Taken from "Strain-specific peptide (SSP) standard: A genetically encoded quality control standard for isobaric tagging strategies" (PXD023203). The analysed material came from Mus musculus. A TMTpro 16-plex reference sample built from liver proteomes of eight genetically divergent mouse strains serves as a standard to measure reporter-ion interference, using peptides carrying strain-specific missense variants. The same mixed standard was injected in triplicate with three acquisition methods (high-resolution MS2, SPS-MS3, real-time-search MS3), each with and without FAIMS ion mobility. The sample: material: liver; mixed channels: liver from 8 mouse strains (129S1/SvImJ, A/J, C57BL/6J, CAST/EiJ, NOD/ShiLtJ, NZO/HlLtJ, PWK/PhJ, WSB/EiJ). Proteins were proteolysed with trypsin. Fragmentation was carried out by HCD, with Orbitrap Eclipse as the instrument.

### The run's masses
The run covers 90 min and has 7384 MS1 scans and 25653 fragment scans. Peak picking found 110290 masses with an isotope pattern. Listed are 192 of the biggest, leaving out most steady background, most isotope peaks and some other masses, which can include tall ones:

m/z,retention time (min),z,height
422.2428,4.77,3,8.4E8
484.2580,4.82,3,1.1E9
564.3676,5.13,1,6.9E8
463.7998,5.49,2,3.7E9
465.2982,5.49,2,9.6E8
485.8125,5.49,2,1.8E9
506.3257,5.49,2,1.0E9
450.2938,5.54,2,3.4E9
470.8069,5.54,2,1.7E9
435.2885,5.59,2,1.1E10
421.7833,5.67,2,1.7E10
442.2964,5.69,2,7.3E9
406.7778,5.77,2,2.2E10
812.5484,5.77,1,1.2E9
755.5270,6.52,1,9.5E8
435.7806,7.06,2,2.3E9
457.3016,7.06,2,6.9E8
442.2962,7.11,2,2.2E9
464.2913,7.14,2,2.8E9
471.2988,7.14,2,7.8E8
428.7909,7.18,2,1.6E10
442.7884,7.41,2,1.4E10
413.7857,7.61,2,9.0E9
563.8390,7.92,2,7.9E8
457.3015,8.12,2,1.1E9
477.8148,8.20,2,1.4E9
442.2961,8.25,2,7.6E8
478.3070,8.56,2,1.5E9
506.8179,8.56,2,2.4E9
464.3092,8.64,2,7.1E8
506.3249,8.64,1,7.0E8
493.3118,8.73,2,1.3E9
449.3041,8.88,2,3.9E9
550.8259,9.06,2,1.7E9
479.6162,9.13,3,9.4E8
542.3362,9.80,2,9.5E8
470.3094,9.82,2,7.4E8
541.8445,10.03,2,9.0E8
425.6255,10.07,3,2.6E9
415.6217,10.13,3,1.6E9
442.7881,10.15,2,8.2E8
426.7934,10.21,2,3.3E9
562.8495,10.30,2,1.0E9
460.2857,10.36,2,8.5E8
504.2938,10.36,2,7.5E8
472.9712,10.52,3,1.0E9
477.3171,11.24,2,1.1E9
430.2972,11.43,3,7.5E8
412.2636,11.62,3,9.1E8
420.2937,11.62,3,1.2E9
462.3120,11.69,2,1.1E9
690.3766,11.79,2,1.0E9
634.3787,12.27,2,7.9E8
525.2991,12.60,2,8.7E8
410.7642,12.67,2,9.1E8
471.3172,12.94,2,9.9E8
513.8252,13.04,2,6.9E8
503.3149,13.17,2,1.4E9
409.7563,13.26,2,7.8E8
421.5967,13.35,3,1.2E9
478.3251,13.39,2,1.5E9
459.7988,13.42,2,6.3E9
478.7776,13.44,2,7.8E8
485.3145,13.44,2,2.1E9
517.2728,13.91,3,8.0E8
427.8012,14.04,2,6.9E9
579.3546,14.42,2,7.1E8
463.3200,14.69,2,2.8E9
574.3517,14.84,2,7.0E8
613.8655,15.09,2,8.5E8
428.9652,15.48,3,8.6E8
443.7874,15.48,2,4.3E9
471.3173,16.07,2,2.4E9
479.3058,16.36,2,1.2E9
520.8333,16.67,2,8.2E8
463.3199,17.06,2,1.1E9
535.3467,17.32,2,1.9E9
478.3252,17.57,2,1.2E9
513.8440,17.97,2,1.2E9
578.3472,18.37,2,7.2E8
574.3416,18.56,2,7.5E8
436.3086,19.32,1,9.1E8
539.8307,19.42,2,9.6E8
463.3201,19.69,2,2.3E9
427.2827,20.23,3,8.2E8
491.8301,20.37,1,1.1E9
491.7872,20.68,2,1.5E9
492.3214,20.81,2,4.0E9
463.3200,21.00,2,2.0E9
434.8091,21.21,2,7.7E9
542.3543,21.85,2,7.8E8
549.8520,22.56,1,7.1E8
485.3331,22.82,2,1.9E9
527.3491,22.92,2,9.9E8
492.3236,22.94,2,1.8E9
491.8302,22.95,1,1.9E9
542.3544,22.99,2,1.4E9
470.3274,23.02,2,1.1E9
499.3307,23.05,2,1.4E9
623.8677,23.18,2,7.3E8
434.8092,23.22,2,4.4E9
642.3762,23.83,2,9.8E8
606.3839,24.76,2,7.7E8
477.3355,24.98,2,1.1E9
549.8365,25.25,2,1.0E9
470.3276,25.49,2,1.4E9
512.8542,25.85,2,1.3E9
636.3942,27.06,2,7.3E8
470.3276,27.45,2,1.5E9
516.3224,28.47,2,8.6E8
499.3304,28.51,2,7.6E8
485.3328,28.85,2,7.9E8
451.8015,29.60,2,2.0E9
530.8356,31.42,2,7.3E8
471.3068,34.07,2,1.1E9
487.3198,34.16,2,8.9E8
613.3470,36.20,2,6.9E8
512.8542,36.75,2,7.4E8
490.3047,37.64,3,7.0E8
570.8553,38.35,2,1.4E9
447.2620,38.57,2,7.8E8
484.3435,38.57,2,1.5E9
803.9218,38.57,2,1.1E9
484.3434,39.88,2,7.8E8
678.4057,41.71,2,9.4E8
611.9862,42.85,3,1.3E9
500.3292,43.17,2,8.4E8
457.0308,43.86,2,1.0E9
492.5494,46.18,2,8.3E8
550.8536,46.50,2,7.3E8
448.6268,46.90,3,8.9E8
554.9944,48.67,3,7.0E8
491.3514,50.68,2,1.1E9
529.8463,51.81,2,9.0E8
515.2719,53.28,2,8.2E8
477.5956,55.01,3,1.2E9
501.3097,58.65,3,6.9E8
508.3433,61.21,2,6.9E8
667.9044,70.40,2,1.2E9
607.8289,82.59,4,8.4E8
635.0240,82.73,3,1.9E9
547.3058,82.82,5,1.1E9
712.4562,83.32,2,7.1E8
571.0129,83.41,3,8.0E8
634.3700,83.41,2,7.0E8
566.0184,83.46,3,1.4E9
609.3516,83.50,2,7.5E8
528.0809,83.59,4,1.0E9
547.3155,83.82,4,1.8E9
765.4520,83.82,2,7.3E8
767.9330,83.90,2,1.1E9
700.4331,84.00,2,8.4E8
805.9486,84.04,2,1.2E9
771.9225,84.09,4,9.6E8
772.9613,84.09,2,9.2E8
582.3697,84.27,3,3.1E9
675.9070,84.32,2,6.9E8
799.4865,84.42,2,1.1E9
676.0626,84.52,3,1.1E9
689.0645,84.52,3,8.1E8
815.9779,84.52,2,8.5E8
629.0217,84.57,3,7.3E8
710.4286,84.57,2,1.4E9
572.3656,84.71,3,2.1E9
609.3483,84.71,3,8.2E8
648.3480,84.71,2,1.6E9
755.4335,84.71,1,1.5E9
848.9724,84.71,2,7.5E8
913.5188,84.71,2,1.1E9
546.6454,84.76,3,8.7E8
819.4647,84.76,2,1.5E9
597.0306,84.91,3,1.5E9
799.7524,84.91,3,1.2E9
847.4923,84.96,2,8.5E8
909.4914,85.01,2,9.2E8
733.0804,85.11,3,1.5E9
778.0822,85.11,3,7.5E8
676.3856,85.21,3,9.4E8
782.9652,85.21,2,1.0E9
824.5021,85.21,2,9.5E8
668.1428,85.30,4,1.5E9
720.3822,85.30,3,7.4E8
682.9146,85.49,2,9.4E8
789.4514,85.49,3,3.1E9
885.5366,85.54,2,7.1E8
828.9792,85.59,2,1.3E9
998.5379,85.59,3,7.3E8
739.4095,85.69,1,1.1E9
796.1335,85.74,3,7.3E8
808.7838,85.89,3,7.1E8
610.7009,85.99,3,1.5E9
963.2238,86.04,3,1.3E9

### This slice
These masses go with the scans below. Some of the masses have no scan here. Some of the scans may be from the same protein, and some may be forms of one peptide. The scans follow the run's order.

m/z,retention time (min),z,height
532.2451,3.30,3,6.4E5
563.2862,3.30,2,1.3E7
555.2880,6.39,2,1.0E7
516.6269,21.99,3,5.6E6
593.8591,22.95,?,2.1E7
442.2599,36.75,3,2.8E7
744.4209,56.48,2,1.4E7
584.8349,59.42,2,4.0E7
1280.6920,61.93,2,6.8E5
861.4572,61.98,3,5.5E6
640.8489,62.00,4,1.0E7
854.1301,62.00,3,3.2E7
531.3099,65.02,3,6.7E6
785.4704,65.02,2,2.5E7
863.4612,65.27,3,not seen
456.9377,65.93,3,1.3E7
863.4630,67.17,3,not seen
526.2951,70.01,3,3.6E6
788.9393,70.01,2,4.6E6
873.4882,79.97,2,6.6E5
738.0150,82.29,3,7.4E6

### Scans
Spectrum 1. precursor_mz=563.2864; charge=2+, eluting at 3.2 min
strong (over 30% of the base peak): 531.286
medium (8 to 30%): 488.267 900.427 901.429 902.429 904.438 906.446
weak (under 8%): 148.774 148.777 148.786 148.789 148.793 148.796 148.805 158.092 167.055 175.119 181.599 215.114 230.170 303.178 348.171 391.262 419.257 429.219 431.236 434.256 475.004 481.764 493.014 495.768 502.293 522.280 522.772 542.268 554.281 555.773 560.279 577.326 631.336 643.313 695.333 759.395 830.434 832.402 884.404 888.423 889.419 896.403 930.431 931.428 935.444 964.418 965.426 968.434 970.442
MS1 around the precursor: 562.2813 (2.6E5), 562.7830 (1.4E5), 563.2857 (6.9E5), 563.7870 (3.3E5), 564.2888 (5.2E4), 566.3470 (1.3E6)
Possible peptides:
1) [TMTpro]-NM[Oxidation]EAGAGR [0.90]
From: Triokinase/FMN cyclase (Tkfc, Q8VC30)
Fragment annotation: parent-CH4SO^2 (531.29), y5 (431.24), a1 (391.26), y1 (175.12), b3-CH4SO (631.34), b5-CH4SO (759.40), y6-H2O (542.27), y2-NH3 (215.11), y6 (560.28), b1 (419.26), b6-CH4SO (830.43), y1-NH3 (158.09), y3 (303.18), y7-CH4SO (643.31), parent-H2O^2 (554.28), b3 (695.33), b2-CH4SO (502.29)

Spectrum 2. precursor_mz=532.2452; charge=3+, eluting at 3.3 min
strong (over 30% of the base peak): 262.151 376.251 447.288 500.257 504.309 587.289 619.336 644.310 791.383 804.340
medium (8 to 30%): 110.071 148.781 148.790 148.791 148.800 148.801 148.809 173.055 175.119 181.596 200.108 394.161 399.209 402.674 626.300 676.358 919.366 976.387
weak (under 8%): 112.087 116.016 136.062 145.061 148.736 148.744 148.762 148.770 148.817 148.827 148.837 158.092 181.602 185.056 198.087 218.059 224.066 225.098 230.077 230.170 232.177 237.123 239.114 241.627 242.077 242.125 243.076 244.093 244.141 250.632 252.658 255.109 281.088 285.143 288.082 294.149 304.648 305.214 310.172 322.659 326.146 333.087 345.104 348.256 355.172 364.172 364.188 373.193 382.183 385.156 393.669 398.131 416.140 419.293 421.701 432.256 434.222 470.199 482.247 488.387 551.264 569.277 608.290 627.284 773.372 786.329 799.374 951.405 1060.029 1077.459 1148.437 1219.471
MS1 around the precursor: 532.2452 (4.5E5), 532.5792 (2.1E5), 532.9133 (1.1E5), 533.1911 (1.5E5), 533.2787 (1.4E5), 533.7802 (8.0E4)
Possible peptides:
1) [TMTpro]-AAGDGDC[Carbamidomethyl]GSTHSR [0.99]
From: Triokinase/FMN cyclase (Tkfc, Q8VC30)
Fragment annotation: y6 (644.31), b1 (376.25), b2 (447.29), b3 (504.31), b6 (791.38), y7 (804.34), b4 (619.34), y2 (262.15), y4 (500.26), y5 (587.29), y3 (399.21), y1 (175.12), b5 (676.36), y7-NH3^2 (394.16), y7^2 (402.67), int(GD) (173.06), imm(H) (110.07), y8 (919.37), y3^2 (200.11), y9 (976.39), y6-H2O (626.30), tag ion (305.21), y1-NH3 (158.09), y11 (1148.44), a1 (348.26), y6^2 (322.66), y3-NH3 (382.18), y6-NH3 (627.28), y7-H2O^2 (393.67), y12 (1219.47), y4^2 (250.63), int(GS) (145.06), int(TH) (239.11), a2 (419.29), b6-H2O (773.37), int(DGD) (288.08), int(GDG) (230.08), int(AGD) (244.09), y5-H2O (569.28), b9-H2O (1077.46), y7-H2O (786.33), int(C[Carbamidomethyl]G) (218.06), int(STH) (326.15), int(GDC[Carbamidomethyl]) (333.09), int(GDGD) (345.10), imm(R-NH3) (112.09), y2-H2O (244.14), y5^2 (294.15), y5-H2O^2 (285.14), y4-H2O (482.25), y4-H2O^2 (241.63), int(HS) (225.10)

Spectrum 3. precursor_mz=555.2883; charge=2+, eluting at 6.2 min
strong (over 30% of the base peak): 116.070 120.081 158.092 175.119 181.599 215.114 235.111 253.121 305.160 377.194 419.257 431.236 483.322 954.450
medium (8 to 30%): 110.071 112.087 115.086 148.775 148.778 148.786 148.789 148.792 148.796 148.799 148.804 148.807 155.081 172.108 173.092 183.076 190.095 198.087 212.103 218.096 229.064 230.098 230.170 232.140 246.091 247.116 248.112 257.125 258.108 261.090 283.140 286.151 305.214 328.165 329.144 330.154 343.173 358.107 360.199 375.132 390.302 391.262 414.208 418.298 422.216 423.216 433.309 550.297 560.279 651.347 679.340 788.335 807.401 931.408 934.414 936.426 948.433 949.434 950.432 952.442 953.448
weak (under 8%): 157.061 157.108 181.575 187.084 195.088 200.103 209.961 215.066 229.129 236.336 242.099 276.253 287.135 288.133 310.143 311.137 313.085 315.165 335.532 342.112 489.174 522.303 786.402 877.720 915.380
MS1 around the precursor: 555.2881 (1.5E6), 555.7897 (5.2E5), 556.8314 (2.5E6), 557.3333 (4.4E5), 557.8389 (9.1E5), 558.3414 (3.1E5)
Against scan 1, this peptide measures about 16.00 Da lighter. The peaks in common include scan 1's b1, y1, y5 and y6. Moved by the same mass: scan 1's b3 to 679.34.
Possible peptides:
1) [TMTpro]-NMEAGAGR [0.99]
From: Triokinase/FMN cyclase (Tkfc, Q8VC30)
Fragment annotation: y1 (175.12), y1-NH3 (158.09), y5 (431.24), b1 (419.26), y2-NH3 (215.11), imm(R-NH3) (112.09), b2 (550.30), y3-NH3 (286.15), b3 (679.34), y4 (360.20), y2 (232.14), tag ion (305.21), b5 (807.40), a3 (651.35), y5-NH3 (414.21), y4-NH3 (343.17), y6 (560.28), int(EAG) (258.11), int(EAGA) (329.14), int(AGAG) (257.13), a1 (391.26), y1-H2O (157.11), a2 (522.30), int(AGA) (200.10)

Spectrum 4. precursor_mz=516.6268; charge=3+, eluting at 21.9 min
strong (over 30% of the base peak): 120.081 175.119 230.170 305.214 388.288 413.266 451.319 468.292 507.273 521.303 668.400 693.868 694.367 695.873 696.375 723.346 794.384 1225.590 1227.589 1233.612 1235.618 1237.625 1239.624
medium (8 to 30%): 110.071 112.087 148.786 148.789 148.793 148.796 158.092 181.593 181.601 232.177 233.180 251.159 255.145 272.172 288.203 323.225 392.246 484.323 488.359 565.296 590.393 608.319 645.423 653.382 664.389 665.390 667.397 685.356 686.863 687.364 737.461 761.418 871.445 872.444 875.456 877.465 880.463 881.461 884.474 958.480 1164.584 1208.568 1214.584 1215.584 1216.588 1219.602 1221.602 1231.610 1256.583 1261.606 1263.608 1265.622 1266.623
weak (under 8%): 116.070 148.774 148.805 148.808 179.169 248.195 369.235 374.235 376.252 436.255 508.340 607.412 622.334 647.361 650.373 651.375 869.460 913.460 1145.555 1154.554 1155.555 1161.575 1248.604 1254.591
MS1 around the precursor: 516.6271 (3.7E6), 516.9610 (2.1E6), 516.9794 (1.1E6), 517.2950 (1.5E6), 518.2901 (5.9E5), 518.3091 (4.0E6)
Possible peptides:
1) [TMTpro]-SDTDAFK[TMTpro]R [0.99]
From: Carnitine O-palmitoyltransferase 2, mitochondrial (Cpt2, P52825)
Fragment annotation: y4^2 (413.27), y1 (175.12), b4 (723.35), tag ion (305.21), b2 (507.27), y6^2 (521.30), imm(F) (120.08), b5 (794.38), y1-NH3 (158.09), y2-NH3 (590.39), imm(R-NH3) (112.09), b1 (392.25), b3 (608.32), y3-NH3 (737.46), y3-NH3^2 (369.24)

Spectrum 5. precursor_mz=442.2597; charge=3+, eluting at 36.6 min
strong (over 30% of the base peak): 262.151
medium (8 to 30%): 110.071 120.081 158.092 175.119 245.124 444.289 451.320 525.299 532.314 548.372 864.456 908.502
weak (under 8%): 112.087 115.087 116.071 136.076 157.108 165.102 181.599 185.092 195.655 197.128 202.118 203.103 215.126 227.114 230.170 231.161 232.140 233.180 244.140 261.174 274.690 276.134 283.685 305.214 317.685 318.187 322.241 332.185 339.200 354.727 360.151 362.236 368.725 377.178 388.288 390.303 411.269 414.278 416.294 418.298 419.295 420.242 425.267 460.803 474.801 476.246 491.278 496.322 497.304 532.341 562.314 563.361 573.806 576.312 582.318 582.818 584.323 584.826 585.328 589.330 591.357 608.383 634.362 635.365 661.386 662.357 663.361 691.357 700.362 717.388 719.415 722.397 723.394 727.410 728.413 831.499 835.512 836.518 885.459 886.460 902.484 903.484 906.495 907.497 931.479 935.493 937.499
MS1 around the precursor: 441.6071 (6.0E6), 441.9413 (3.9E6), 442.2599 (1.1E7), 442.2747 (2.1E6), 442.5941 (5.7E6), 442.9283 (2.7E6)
Possible peptides:
1) [TMTpro]-RFQLVDSR [0.99]
From: Thiosulfate sulfurtransferase (Tst, P52196)
Fragment annotation: y2 (262.15), b6^2 (532.31), y1 (175.12), y2-NH3 (245.12), imm(F) (120.08), y1-NH3 (158.09), y7 (864.46), tag ion (305.21), y5 (589.33), b3-NH3 (719.42), b2-NH3 (591.36), y4 (476.25), y3 (377.18), b2 (608.38), imm(R-NH3) (112.09), y6-NH3 (700.36), int(FQ) (276.13), b4^2 (425.27), y2-H2O (244.14), y6 (717.39), b1^2 (231.16), y3-NH3 (360.15), b3^2 (368.73), b5^2 (474.80), y1-H2O (157.11)

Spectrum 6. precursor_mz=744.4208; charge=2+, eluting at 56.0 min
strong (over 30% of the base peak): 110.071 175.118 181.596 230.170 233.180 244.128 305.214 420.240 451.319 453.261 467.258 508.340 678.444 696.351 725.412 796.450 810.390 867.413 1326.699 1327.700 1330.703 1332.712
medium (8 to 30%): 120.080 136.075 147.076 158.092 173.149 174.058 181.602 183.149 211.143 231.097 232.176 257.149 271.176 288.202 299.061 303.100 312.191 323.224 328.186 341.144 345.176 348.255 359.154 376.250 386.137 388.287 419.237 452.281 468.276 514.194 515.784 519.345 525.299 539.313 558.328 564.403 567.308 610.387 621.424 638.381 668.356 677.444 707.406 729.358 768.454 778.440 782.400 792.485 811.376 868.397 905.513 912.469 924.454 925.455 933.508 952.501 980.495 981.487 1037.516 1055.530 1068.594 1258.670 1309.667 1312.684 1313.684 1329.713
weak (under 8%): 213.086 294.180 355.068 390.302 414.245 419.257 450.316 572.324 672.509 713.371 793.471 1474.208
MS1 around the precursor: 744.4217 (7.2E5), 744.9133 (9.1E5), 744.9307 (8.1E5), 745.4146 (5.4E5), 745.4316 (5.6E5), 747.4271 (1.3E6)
Possible peptides:
1) [TMTpro]-DFENGIGK[TMTpro] [0.99]
From: Carnitine O-palmitoyltransferase 2, mitochondrial (Cpt2, P52825)
Fragment annotation: b1 (420.24), y2 (508.34), y1 (451.32), b5 (867.41), tag ion (305.21), b3 (696.35), y4 (678.44), b4 (810.39), b6 (980.50), y5 (792.49), b2 (567.31), a6 (952.50), y7 (1068.59), a2 (539.31), b7 (1037.52), a3 (668.36), y3 (621.42), a4 (782.40), imm(F) (120.08)

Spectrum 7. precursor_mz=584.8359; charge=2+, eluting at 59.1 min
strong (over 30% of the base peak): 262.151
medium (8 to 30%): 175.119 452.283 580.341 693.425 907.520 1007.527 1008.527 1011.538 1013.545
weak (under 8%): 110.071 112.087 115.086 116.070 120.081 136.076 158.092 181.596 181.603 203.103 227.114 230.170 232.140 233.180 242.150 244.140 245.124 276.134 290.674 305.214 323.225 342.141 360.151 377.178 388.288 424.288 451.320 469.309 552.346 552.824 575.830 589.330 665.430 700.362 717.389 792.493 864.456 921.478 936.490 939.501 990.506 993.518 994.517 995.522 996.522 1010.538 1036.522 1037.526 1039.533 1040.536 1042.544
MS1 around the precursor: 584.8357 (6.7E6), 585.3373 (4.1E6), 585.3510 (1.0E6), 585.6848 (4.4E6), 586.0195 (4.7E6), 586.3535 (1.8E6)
Against scan 5, the neutral mass is about 156.10 Da lighter. Recurring here: that scan's y1, y2, y3, y5 and y6. Moved by the same mass: scan 5's b2 to 452.28 (b1 here).
Possible peptides:
1) [TMTpro]-FQLVDSR [0.99]
From: Thiosulfate sulfurtransferase (Tst, P52196)
Fragment annotation: y2 (262.15), b5 (907.52), b2 (580.34), b3 (693.43), y1 (175.12), b1 (452.28), y2-NH3 (245.12), y1-NH3 (158.09), tag ion (305.21), b4 (792.49), a1 (424.29), y3-NH3 (360.15), a3 (665.43), imm(F) (120.08), y3 (377.18), y2-H2O (244.14), y6 (717.39), y5 (589.33), parent-H2O^2 (575.83), imm(R-NH3) (112.09), a2 (552.35), y6-NH3 (700.36), int(QL) (242.15)

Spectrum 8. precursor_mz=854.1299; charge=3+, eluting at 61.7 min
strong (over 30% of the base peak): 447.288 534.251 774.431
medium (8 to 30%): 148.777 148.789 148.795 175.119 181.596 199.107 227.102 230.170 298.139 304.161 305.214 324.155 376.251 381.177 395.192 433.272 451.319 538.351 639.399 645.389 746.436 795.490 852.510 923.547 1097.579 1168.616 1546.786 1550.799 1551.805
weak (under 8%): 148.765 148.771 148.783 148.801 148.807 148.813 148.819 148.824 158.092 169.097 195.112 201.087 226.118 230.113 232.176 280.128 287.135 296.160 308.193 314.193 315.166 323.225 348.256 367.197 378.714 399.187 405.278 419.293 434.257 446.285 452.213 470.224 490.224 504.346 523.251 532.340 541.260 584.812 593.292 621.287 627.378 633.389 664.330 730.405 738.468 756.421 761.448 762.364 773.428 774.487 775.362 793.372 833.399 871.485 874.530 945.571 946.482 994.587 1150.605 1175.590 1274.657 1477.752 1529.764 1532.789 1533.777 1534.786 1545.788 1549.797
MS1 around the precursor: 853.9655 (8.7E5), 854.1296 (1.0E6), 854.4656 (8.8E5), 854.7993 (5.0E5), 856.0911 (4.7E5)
Possible peptides:
1) [TMTpro]-AAPTEPPEAPEATAAGGVTSK[TMTpro] [0.99]
From: Triokinase/FMN cyclase (Tkfc, Q8VC30)
Fragment annotation: b5 (774.43), b2 (447.29), y3 (639.40), int(PEA) (298.14), b1 (376.25), int(EPP) (324.16), y2 (538.35), int(PPEA) (395.19), y1 (451.32), y6 (852.51), b9 (1168.62), tag ion (305.21), a5 (746.44), b4 (645.39), y7 (923.55), b8 (1097.58), y5 (795.49), int(PPEAPE) (621.29), b5-H2O (756.42), y4 (738.47), b6 (871.49), b4-H2O (627.38), y8 (994.59), a1 (348.26), int(APTE) (399.19), int(PEATA) (470.22), b9-H2O (1150.61), int(PEATAA) (541.26), a2 (419.29), int(ATAA) (315.17), int(PEA-H2O) (280.13)
Apparently also in the isolation window: [TMTpro]-QVTQLAIDTEER (2+, m/z 853.97): y1 (175.12), y2 (304.16), b2 (532.34), y4 (534.25), b3 (633.39), b4 (761.45), y6 (762.36), y7 (833.40), b5 (874.53), b6 (945.57), y8 (946.48), y10 (1175.59), y11 (1274.66)

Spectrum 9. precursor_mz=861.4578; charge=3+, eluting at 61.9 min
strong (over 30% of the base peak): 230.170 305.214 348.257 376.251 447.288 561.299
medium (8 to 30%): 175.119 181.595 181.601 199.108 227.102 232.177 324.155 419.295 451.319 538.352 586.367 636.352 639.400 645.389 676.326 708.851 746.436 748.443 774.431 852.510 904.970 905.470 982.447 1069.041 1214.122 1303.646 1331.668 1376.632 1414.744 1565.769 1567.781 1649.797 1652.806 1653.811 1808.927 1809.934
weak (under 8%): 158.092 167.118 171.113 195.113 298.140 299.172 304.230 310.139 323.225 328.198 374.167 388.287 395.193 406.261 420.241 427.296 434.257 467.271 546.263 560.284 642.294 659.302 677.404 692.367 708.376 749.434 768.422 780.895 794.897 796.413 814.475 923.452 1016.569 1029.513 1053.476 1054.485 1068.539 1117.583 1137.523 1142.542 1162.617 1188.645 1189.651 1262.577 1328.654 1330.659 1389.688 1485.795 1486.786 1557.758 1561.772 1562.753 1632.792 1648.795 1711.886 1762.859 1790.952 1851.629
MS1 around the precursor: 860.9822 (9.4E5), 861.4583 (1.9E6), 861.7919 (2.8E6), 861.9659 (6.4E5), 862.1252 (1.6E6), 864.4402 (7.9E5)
Possible peptides: none found

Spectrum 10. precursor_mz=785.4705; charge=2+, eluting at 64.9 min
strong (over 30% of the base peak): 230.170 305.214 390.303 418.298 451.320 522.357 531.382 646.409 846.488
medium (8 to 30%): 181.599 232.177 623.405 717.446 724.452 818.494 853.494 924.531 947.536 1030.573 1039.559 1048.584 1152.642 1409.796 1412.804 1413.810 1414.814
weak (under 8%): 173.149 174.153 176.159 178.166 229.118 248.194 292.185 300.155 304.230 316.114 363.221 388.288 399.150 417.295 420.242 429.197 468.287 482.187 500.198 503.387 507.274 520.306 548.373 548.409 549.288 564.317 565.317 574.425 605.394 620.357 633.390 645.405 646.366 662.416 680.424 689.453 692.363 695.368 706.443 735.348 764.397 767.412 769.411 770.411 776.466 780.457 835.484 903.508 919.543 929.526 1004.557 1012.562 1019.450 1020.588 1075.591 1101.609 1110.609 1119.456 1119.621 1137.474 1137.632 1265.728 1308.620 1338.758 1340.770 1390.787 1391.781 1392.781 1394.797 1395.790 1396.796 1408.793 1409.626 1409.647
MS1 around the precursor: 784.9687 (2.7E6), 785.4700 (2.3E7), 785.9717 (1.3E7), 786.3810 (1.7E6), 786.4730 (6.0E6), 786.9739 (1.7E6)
Possible peptides:
1) [TMTpro]-LIDAETTAK[TMTpro] [0.99]
From: Triokinase/FMN cyclase (Tkfc, Q8VC30)
Fragment annotation: b1 (418.30), b3 (646.41), y1 (451.32), tag ion (305.21), a1 (390.30), b5 (846.49), b2 (531.38), y2 (522.36), y4 (724.45), b4 (717.45), y6 (924.53), y3 (623.41), y7 (1039.56), b6 (947.54), b7-H2O (1030.57), y8 (1152.64), y5 (853.49), b7 (1048.58), a5 (818.49), b6-H2O (929.53), b8-H2O (1101.61), b8 (1119.62), a2 (503.39), a6 (919.54), a7 (1020.59), int(DAE) (316.11), y4-H2O (706.44), y5-H2O (835.48), y3-H2O (605.39), a4 (689.45), parent-H2O^2 (776.47), int(IDAE) (429.20), int(ID) (229.12), int(IDA) (300.16)

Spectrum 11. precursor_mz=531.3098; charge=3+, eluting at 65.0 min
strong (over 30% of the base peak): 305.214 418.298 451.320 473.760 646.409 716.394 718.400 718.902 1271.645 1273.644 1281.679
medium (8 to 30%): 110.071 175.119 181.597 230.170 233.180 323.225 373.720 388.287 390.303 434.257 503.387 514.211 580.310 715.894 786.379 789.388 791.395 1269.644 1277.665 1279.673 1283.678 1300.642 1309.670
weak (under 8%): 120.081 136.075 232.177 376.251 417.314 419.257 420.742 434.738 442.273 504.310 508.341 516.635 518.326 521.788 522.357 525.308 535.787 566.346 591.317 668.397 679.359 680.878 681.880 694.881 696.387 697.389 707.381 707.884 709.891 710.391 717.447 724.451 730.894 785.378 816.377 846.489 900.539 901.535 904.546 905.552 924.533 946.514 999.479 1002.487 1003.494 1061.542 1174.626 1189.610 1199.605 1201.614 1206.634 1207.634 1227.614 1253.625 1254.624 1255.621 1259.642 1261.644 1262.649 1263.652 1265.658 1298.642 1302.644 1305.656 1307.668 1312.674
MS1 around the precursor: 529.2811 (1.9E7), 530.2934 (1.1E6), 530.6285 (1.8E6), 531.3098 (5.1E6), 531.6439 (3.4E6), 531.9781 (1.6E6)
Compared with scan 10, the neutral mass is about 21.98 Da heavier. Shared peaks include scan 10's b1, b3, b4, y1, y2 and y4. Moved by the same mass: scan 10's y6 to 946.51, y7 to 1061.54, y8 to 1174.63.
Possible peptides:
1) [TMTpro]-LIDAETTAK[TMTpro] with a sodium ion in place of a proton (+21.982 Da); the site is not settled [0.90]
From: Triokinase/FMN cyclase (Tkfc, Q8VC30)
Fragment annotation: b1 (418.30), y6^2 (473.76), b3 (646.41), tag ion (305.21), y1 (451.32), a1 (390.30), a2 (503.39), y7 (1061.54), y2 (522.36), y8 (1174.63), y6 (946.51), parent-H2O^3 (525.31), b4 (717.45), y4 (724.45)

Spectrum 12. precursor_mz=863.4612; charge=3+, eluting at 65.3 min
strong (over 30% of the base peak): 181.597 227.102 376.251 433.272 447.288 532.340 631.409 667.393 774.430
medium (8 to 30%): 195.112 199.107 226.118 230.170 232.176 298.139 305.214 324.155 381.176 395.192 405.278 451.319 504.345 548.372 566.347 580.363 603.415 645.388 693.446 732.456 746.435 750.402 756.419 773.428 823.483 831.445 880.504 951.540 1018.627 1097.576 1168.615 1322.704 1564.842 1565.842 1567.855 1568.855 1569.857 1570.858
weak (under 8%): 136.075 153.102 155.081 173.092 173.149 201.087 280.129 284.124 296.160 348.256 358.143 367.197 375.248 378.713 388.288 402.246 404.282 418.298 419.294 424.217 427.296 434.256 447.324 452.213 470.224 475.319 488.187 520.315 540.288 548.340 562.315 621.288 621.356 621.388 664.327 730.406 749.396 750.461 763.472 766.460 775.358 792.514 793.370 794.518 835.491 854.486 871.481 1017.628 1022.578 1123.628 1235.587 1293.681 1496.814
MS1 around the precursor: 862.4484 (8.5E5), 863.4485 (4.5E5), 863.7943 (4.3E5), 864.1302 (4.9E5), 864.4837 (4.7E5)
Against scan 8, this peptide measures about 27.99 Da heavier. The peaks in common include that scan's b1, b2, b4, b5, b6, b8, b9 and y1. Shifted by that mass: scan 8's y2 to 566.35, y3 to 667.39, y4 to 766.46, y5 to 823.48, y6 to 880.50.
Possible peptides:
1) [TMTpro]-AAPTEPPEAPEATAAGGVTS[Formyl]K[TMTpro] [0.90]
From: Triokinase/FMN cyclase (Tkfc, Q8VC30)
Fragment annotation: b5 (774.43), b2 (447.29), b1 (376.25), y3 (667.39), int(PEA) (298.14), int(EPP) (324.16), y6 (880.50), y1 (451.32), tag ion (305.21), int(PPEA) (395.19), b9 (1168.62), y7 (951.54), b4 (645.39), a5 (746.44), b8 (1097.58), y2 (566.35), y5 (823.48), b5-H2O (756.42), int(PPEAPE) (621.29), b6 (871.48), y4 (766.46), a1 (348.26), y9 (1123.63), a2 (419.29), int(PEA-H2O) (280.13), y8 (1022.58), y9^2 (562.32), int(PEATA) (470.22), y2-H2O (548.34)

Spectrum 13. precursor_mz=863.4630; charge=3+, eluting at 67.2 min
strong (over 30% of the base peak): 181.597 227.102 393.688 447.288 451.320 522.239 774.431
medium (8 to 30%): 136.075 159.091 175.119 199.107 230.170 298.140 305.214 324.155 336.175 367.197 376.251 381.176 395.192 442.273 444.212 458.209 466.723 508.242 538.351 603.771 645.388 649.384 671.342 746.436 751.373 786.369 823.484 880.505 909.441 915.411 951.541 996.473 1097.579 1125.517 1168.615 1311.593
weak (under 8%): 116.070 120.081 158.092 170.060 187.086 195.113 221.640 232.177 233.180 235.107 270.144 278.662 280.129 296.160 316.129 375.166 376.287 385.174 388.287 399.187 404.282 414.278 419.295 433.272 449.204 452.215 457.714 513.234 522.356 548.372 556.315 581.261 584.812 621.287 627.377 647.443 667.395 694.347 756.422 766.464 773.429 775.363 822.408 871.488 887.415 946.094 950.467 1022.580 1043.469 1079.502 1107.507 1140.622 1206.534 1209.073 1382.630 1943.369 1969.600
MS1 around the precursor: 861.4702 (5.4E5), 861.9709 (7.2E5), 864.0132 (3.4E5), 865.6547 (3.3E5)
The same precursor as scan 12, but 2 min later. A modification may sit on another residue here, which would move the fragments between the two sites. Shared peaks include that scan's b9, y1, y3, y4, y5, y6, y7 and y8.
Possible peptides:
1) [TMTpro]-AAPTEPPEAPEATAAGGVT[Formyl]SK[TMTpro] [0.85]
From: Triokinase/FMN cyclase (Tkfc, Q8VC30)
Fragment annotation: b5 (774.43), b2 (447.29), y1 (451.32), int(PEA) (298.14), int(EPP) (324.16), y6 (880.51), b1 (376.25), int(PPEA) (395.19), tag ion (305.21), b9 (1168.62), y3-H2O (649.38), b8 (1097.58), y7 (951.54), y5 (823.48), a5 (746.44), y2 (538.35), b4 (645.39), b5-H2O (756.42), int(PPEAPE) (621.29), y4 (766.46), y8 (1022.58), int(APTE) (399.19), b4-H2O (627.38), b6 (871.49), a2 (419.30), int(APT) (270.14), int(PEA-H2O) (280.13), a9 (1140.62), y3 (667.40)

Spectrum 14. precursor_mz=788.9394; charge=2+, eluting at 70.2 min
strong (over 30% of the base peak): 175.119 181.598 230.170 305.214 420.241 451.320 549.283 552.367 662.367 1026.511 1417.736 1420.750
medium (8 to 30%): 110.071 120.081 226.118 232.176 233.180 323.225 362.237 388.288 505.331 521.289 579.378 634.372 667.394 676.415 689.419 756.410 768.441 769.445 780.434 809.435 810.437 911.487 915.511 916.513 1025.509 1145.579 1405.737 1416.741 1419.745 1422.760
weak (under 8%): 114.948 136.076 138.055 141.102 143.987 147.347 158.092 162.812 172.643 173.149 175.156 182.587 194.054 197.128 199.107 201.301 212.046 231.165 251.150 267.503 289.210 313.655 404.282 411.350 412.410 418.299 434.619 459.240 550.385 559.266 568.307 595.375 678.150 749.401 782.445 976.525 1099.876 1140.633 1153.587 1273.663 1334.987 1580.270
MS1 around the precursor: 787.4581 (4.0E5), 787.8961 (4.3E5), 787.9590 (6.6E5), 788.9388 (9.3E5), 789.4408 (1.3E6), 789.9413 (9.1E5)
Possible peptides:
1) [TMTpro]-DELFTDTK[TMTpro] [0.99]
From: Carnitine O-palmitoyltransferase 2, mitochondrial (Cpt2, P52825)
Fragment annotation: y1 (451.32), b1 (420.24), b2 (549.28), tag ion (305.21), y2 (552.37), b3 (662.37), b4 iso1 (810.44), b4 (809.44), b6 (1025.51), a3 (634.37), y3 (667.39), a2 (521.29), y5 iso1 (916.51), y5 (915.51), imm(F) (120.08), y4 (768.44)

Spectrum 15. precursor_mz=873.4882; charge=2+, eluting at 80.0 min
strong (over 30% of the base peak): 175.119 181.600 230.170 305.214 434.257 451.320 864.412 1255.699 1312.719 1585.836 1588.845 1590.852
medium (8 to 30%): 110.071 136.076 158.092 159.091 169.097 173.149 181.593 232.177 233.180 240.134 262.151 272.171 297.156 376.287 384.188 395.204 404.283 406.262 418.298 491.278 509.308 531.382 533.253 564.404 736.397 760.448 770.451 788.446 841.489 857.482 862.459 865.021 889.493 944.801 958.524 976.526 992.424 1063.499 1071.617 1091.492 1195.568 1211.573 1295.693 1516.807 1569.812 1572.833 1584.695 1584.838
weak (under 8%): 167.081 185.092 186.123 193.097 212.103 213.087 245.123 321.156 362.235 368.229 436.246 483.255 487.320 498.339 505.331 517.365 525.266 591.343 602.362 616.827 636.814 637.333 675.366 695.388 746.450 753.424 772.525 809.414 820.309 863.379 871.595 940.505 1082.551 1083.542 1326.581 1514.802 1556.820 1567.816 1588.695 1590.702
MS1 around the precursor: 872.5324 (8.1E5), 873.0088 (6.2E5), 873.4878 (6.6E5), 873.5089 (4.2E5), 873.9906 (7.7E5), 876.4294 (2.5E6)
Possible peptides:
1) [TMTpro]-EGPSLTSPAQVLSR [0.99]
From: Triokinase/FMN cyclase (Tkfc, Q8VC30)
Fragment annotation: y13 (1312.72), b1 (434.26), y1 (175.12), tag ion (305.21), y12 (1255.70), y9 (958.52), y7 (770.45), y8 (857.48), b7 (976.53), int(PAQ) (297.16), b6 (889.49), a1 (406.26), b2 (491.28), y10 (1071.62), y1-NH3 (158.09), y13-NH3 (1295.69), b5 (788.45), y2 (262.15), a5 (760.45), int(SPAQ) (384.19), int(PAQVL) (509.31), y7-NH3 (753.42), y5 (602.36), b4 (675.37), y2-NH3 (245.12)

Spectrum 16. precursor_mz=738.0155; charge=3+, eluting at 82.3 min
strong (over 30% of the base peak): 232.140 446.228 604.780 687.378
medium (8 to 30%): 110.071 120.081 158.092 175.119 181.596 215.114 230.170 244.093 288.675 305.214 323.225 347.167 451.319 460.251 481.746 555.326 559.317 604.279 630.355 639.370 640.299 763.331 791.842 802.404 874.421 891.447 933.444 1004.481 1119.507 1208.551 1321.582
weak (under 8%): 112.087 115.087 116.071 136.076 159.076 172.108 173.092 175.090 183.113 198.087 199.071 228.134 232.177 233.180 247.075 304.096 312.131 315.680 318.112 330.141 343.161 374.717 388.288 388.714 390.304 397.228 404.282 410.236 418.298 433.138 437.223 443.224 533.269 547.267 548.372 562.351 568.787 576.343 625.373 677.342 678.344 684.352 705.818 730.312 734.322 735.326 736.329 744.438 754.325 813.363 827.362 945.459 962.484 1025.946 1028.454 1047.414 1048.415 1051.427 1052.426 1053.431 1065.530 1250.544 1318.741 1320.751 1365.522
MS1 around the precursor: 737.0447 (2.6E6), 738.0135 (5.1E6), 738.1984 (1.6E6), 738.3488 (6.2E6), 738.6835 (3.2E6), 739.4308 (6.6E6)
Possible peptides:
1) [TMTpro]-RDAEDAMDAMDGAVLDGR [0.99]
From: Serine/arginine-rich splicing factor 2 (Srsf2, Q62093)
Fragment annotation: y2 (232.14), y7 (687.38), b5^2 (446.23), b8^2 (604.78), y10 (1004.48), y8 (802.40), y1 (175.12), b12^2 (791.84), b5 (891.45), b9^2 (640.30), y5 (559.32), tag ion (305.21), b8 (1208.55), y1-NH3 (158.09), y6 (630.36), y2-NH3 (215.11), b11^2 (763.33), b6^2 (481.75), y9 (933.44), int(DGA) (244.09), y11 (1119.51), b5-NH3 (874.42), b2^2 (288.68), y3 (347.17), y4 (460.25), y13 (1321.58), y3-NH3 (330.14), b7^2 (547.27), int(GAV) (228.13), int(DGAV) (343.16), b6 (962.48), b4^2 (388.71), b13^2 (827.36), b6-NH3 (945.46), y4-NH3 (443.22), int(MDG) (304.10), imm(R-NH3) (112.09), int(MD) (247.08), b11-H2O^2 (754.33), int(DAM) (318.11), int(DAMD) (433.14), b5-H2O^2 (437.22), b10^2 (705.82), b2 (576.34), y12 (1250.54), y6^2 (315.68)

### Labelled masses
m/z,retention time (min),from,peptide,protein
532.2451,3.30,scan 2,[TMTpro]-AAGDGDC[Carbamidomethyl]GSTHSR,Tkfc
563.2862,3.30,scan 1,[TMTpro]-NM[Oxidation]EAGAGR,Tkfc
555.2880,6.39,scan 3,[TMTpro]-NMEAGAGR,Tkfc
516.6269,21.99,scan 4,[TMTpro]-SDTDAFK[TMTpro]R,Cpt2
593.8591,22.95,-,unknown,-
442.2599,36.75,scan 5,[TMTpro]-RFQLVDSR,Tst
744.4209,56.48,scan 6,[TMTpro]-DFENGIGK[TMTpro],Cpt2
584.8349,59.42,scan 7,[TMTpro]-FQLVDSR,Tst
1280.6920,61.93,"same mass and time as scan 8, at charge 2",[TMTpro]-AAPTEPPEAPEATAAGGVTSK[TMTpro],Tkfc
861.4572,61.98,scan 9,unknown,-
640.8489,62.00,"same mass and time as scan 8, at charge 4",[TMTpro]-AAPTEPPEAPEATAAGGVTSK[TMTpro],Tkfc
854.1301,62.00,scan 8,[TMTpro]-AAPTEPPEAPEATAAGGVTSK[TMTpro],Tkfc
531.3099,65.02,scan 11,"[TMTpro]-LIDAETTAK[TMTpro] and a sodium ion in place of a proton (+21.982 Da), position not fixed by the fragments",Tkfc
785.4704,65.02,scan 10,[TMTpro]-LIDAETTAK[TMTpro],Tkfc
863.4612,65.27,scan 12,[TMTpro]-AAPTEPPEAPEATAAGGVTS[Formyl]K[TMTpro],Tkfc
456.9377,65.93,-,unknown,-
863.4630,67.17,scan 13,[TMTpro]-AAPTEPPEAPEATAAGGVT[Formyl]SK[TMTpro],Tkfc
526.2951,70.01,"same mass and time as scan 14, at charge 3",[TMTpro]-DELFTDTK[TMTpro],Cpt2
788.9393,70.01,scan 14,[TMTpro]-DELFTDTK[TMTpro],Cpt2
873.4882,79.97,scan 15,[TMTpro]-EGPSLTSPAQVLSR,Tkfc
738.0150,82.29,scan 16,[TMTpro]-RDAEDAMDAMDGAVLDGR,Srsf2

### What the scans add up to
- Scans 1, 2, 3, 8, 10, 11, 12, 13 and 15: 5 peptides of Triokinase/FMN cyclase (Tkfc, Q8VC30). These scans cover residues 326-334, 352-372, 398-410, 421-434 and 536-543 of its 578 residues.
- Scans 4, 6 and 14: 3 peptides of Carnitine O-palmitoyltransferase 2, mitochondrial (Cpt2, P52825). These scans cover residues 86-93, 183-190 and 232-239 of its 658 residues.
- Scans 5 and 7: 2 peptides of Thiosulfate sulfurtransferase (Tst, P52196). These scans cover residues 176-183 of its 297 residues.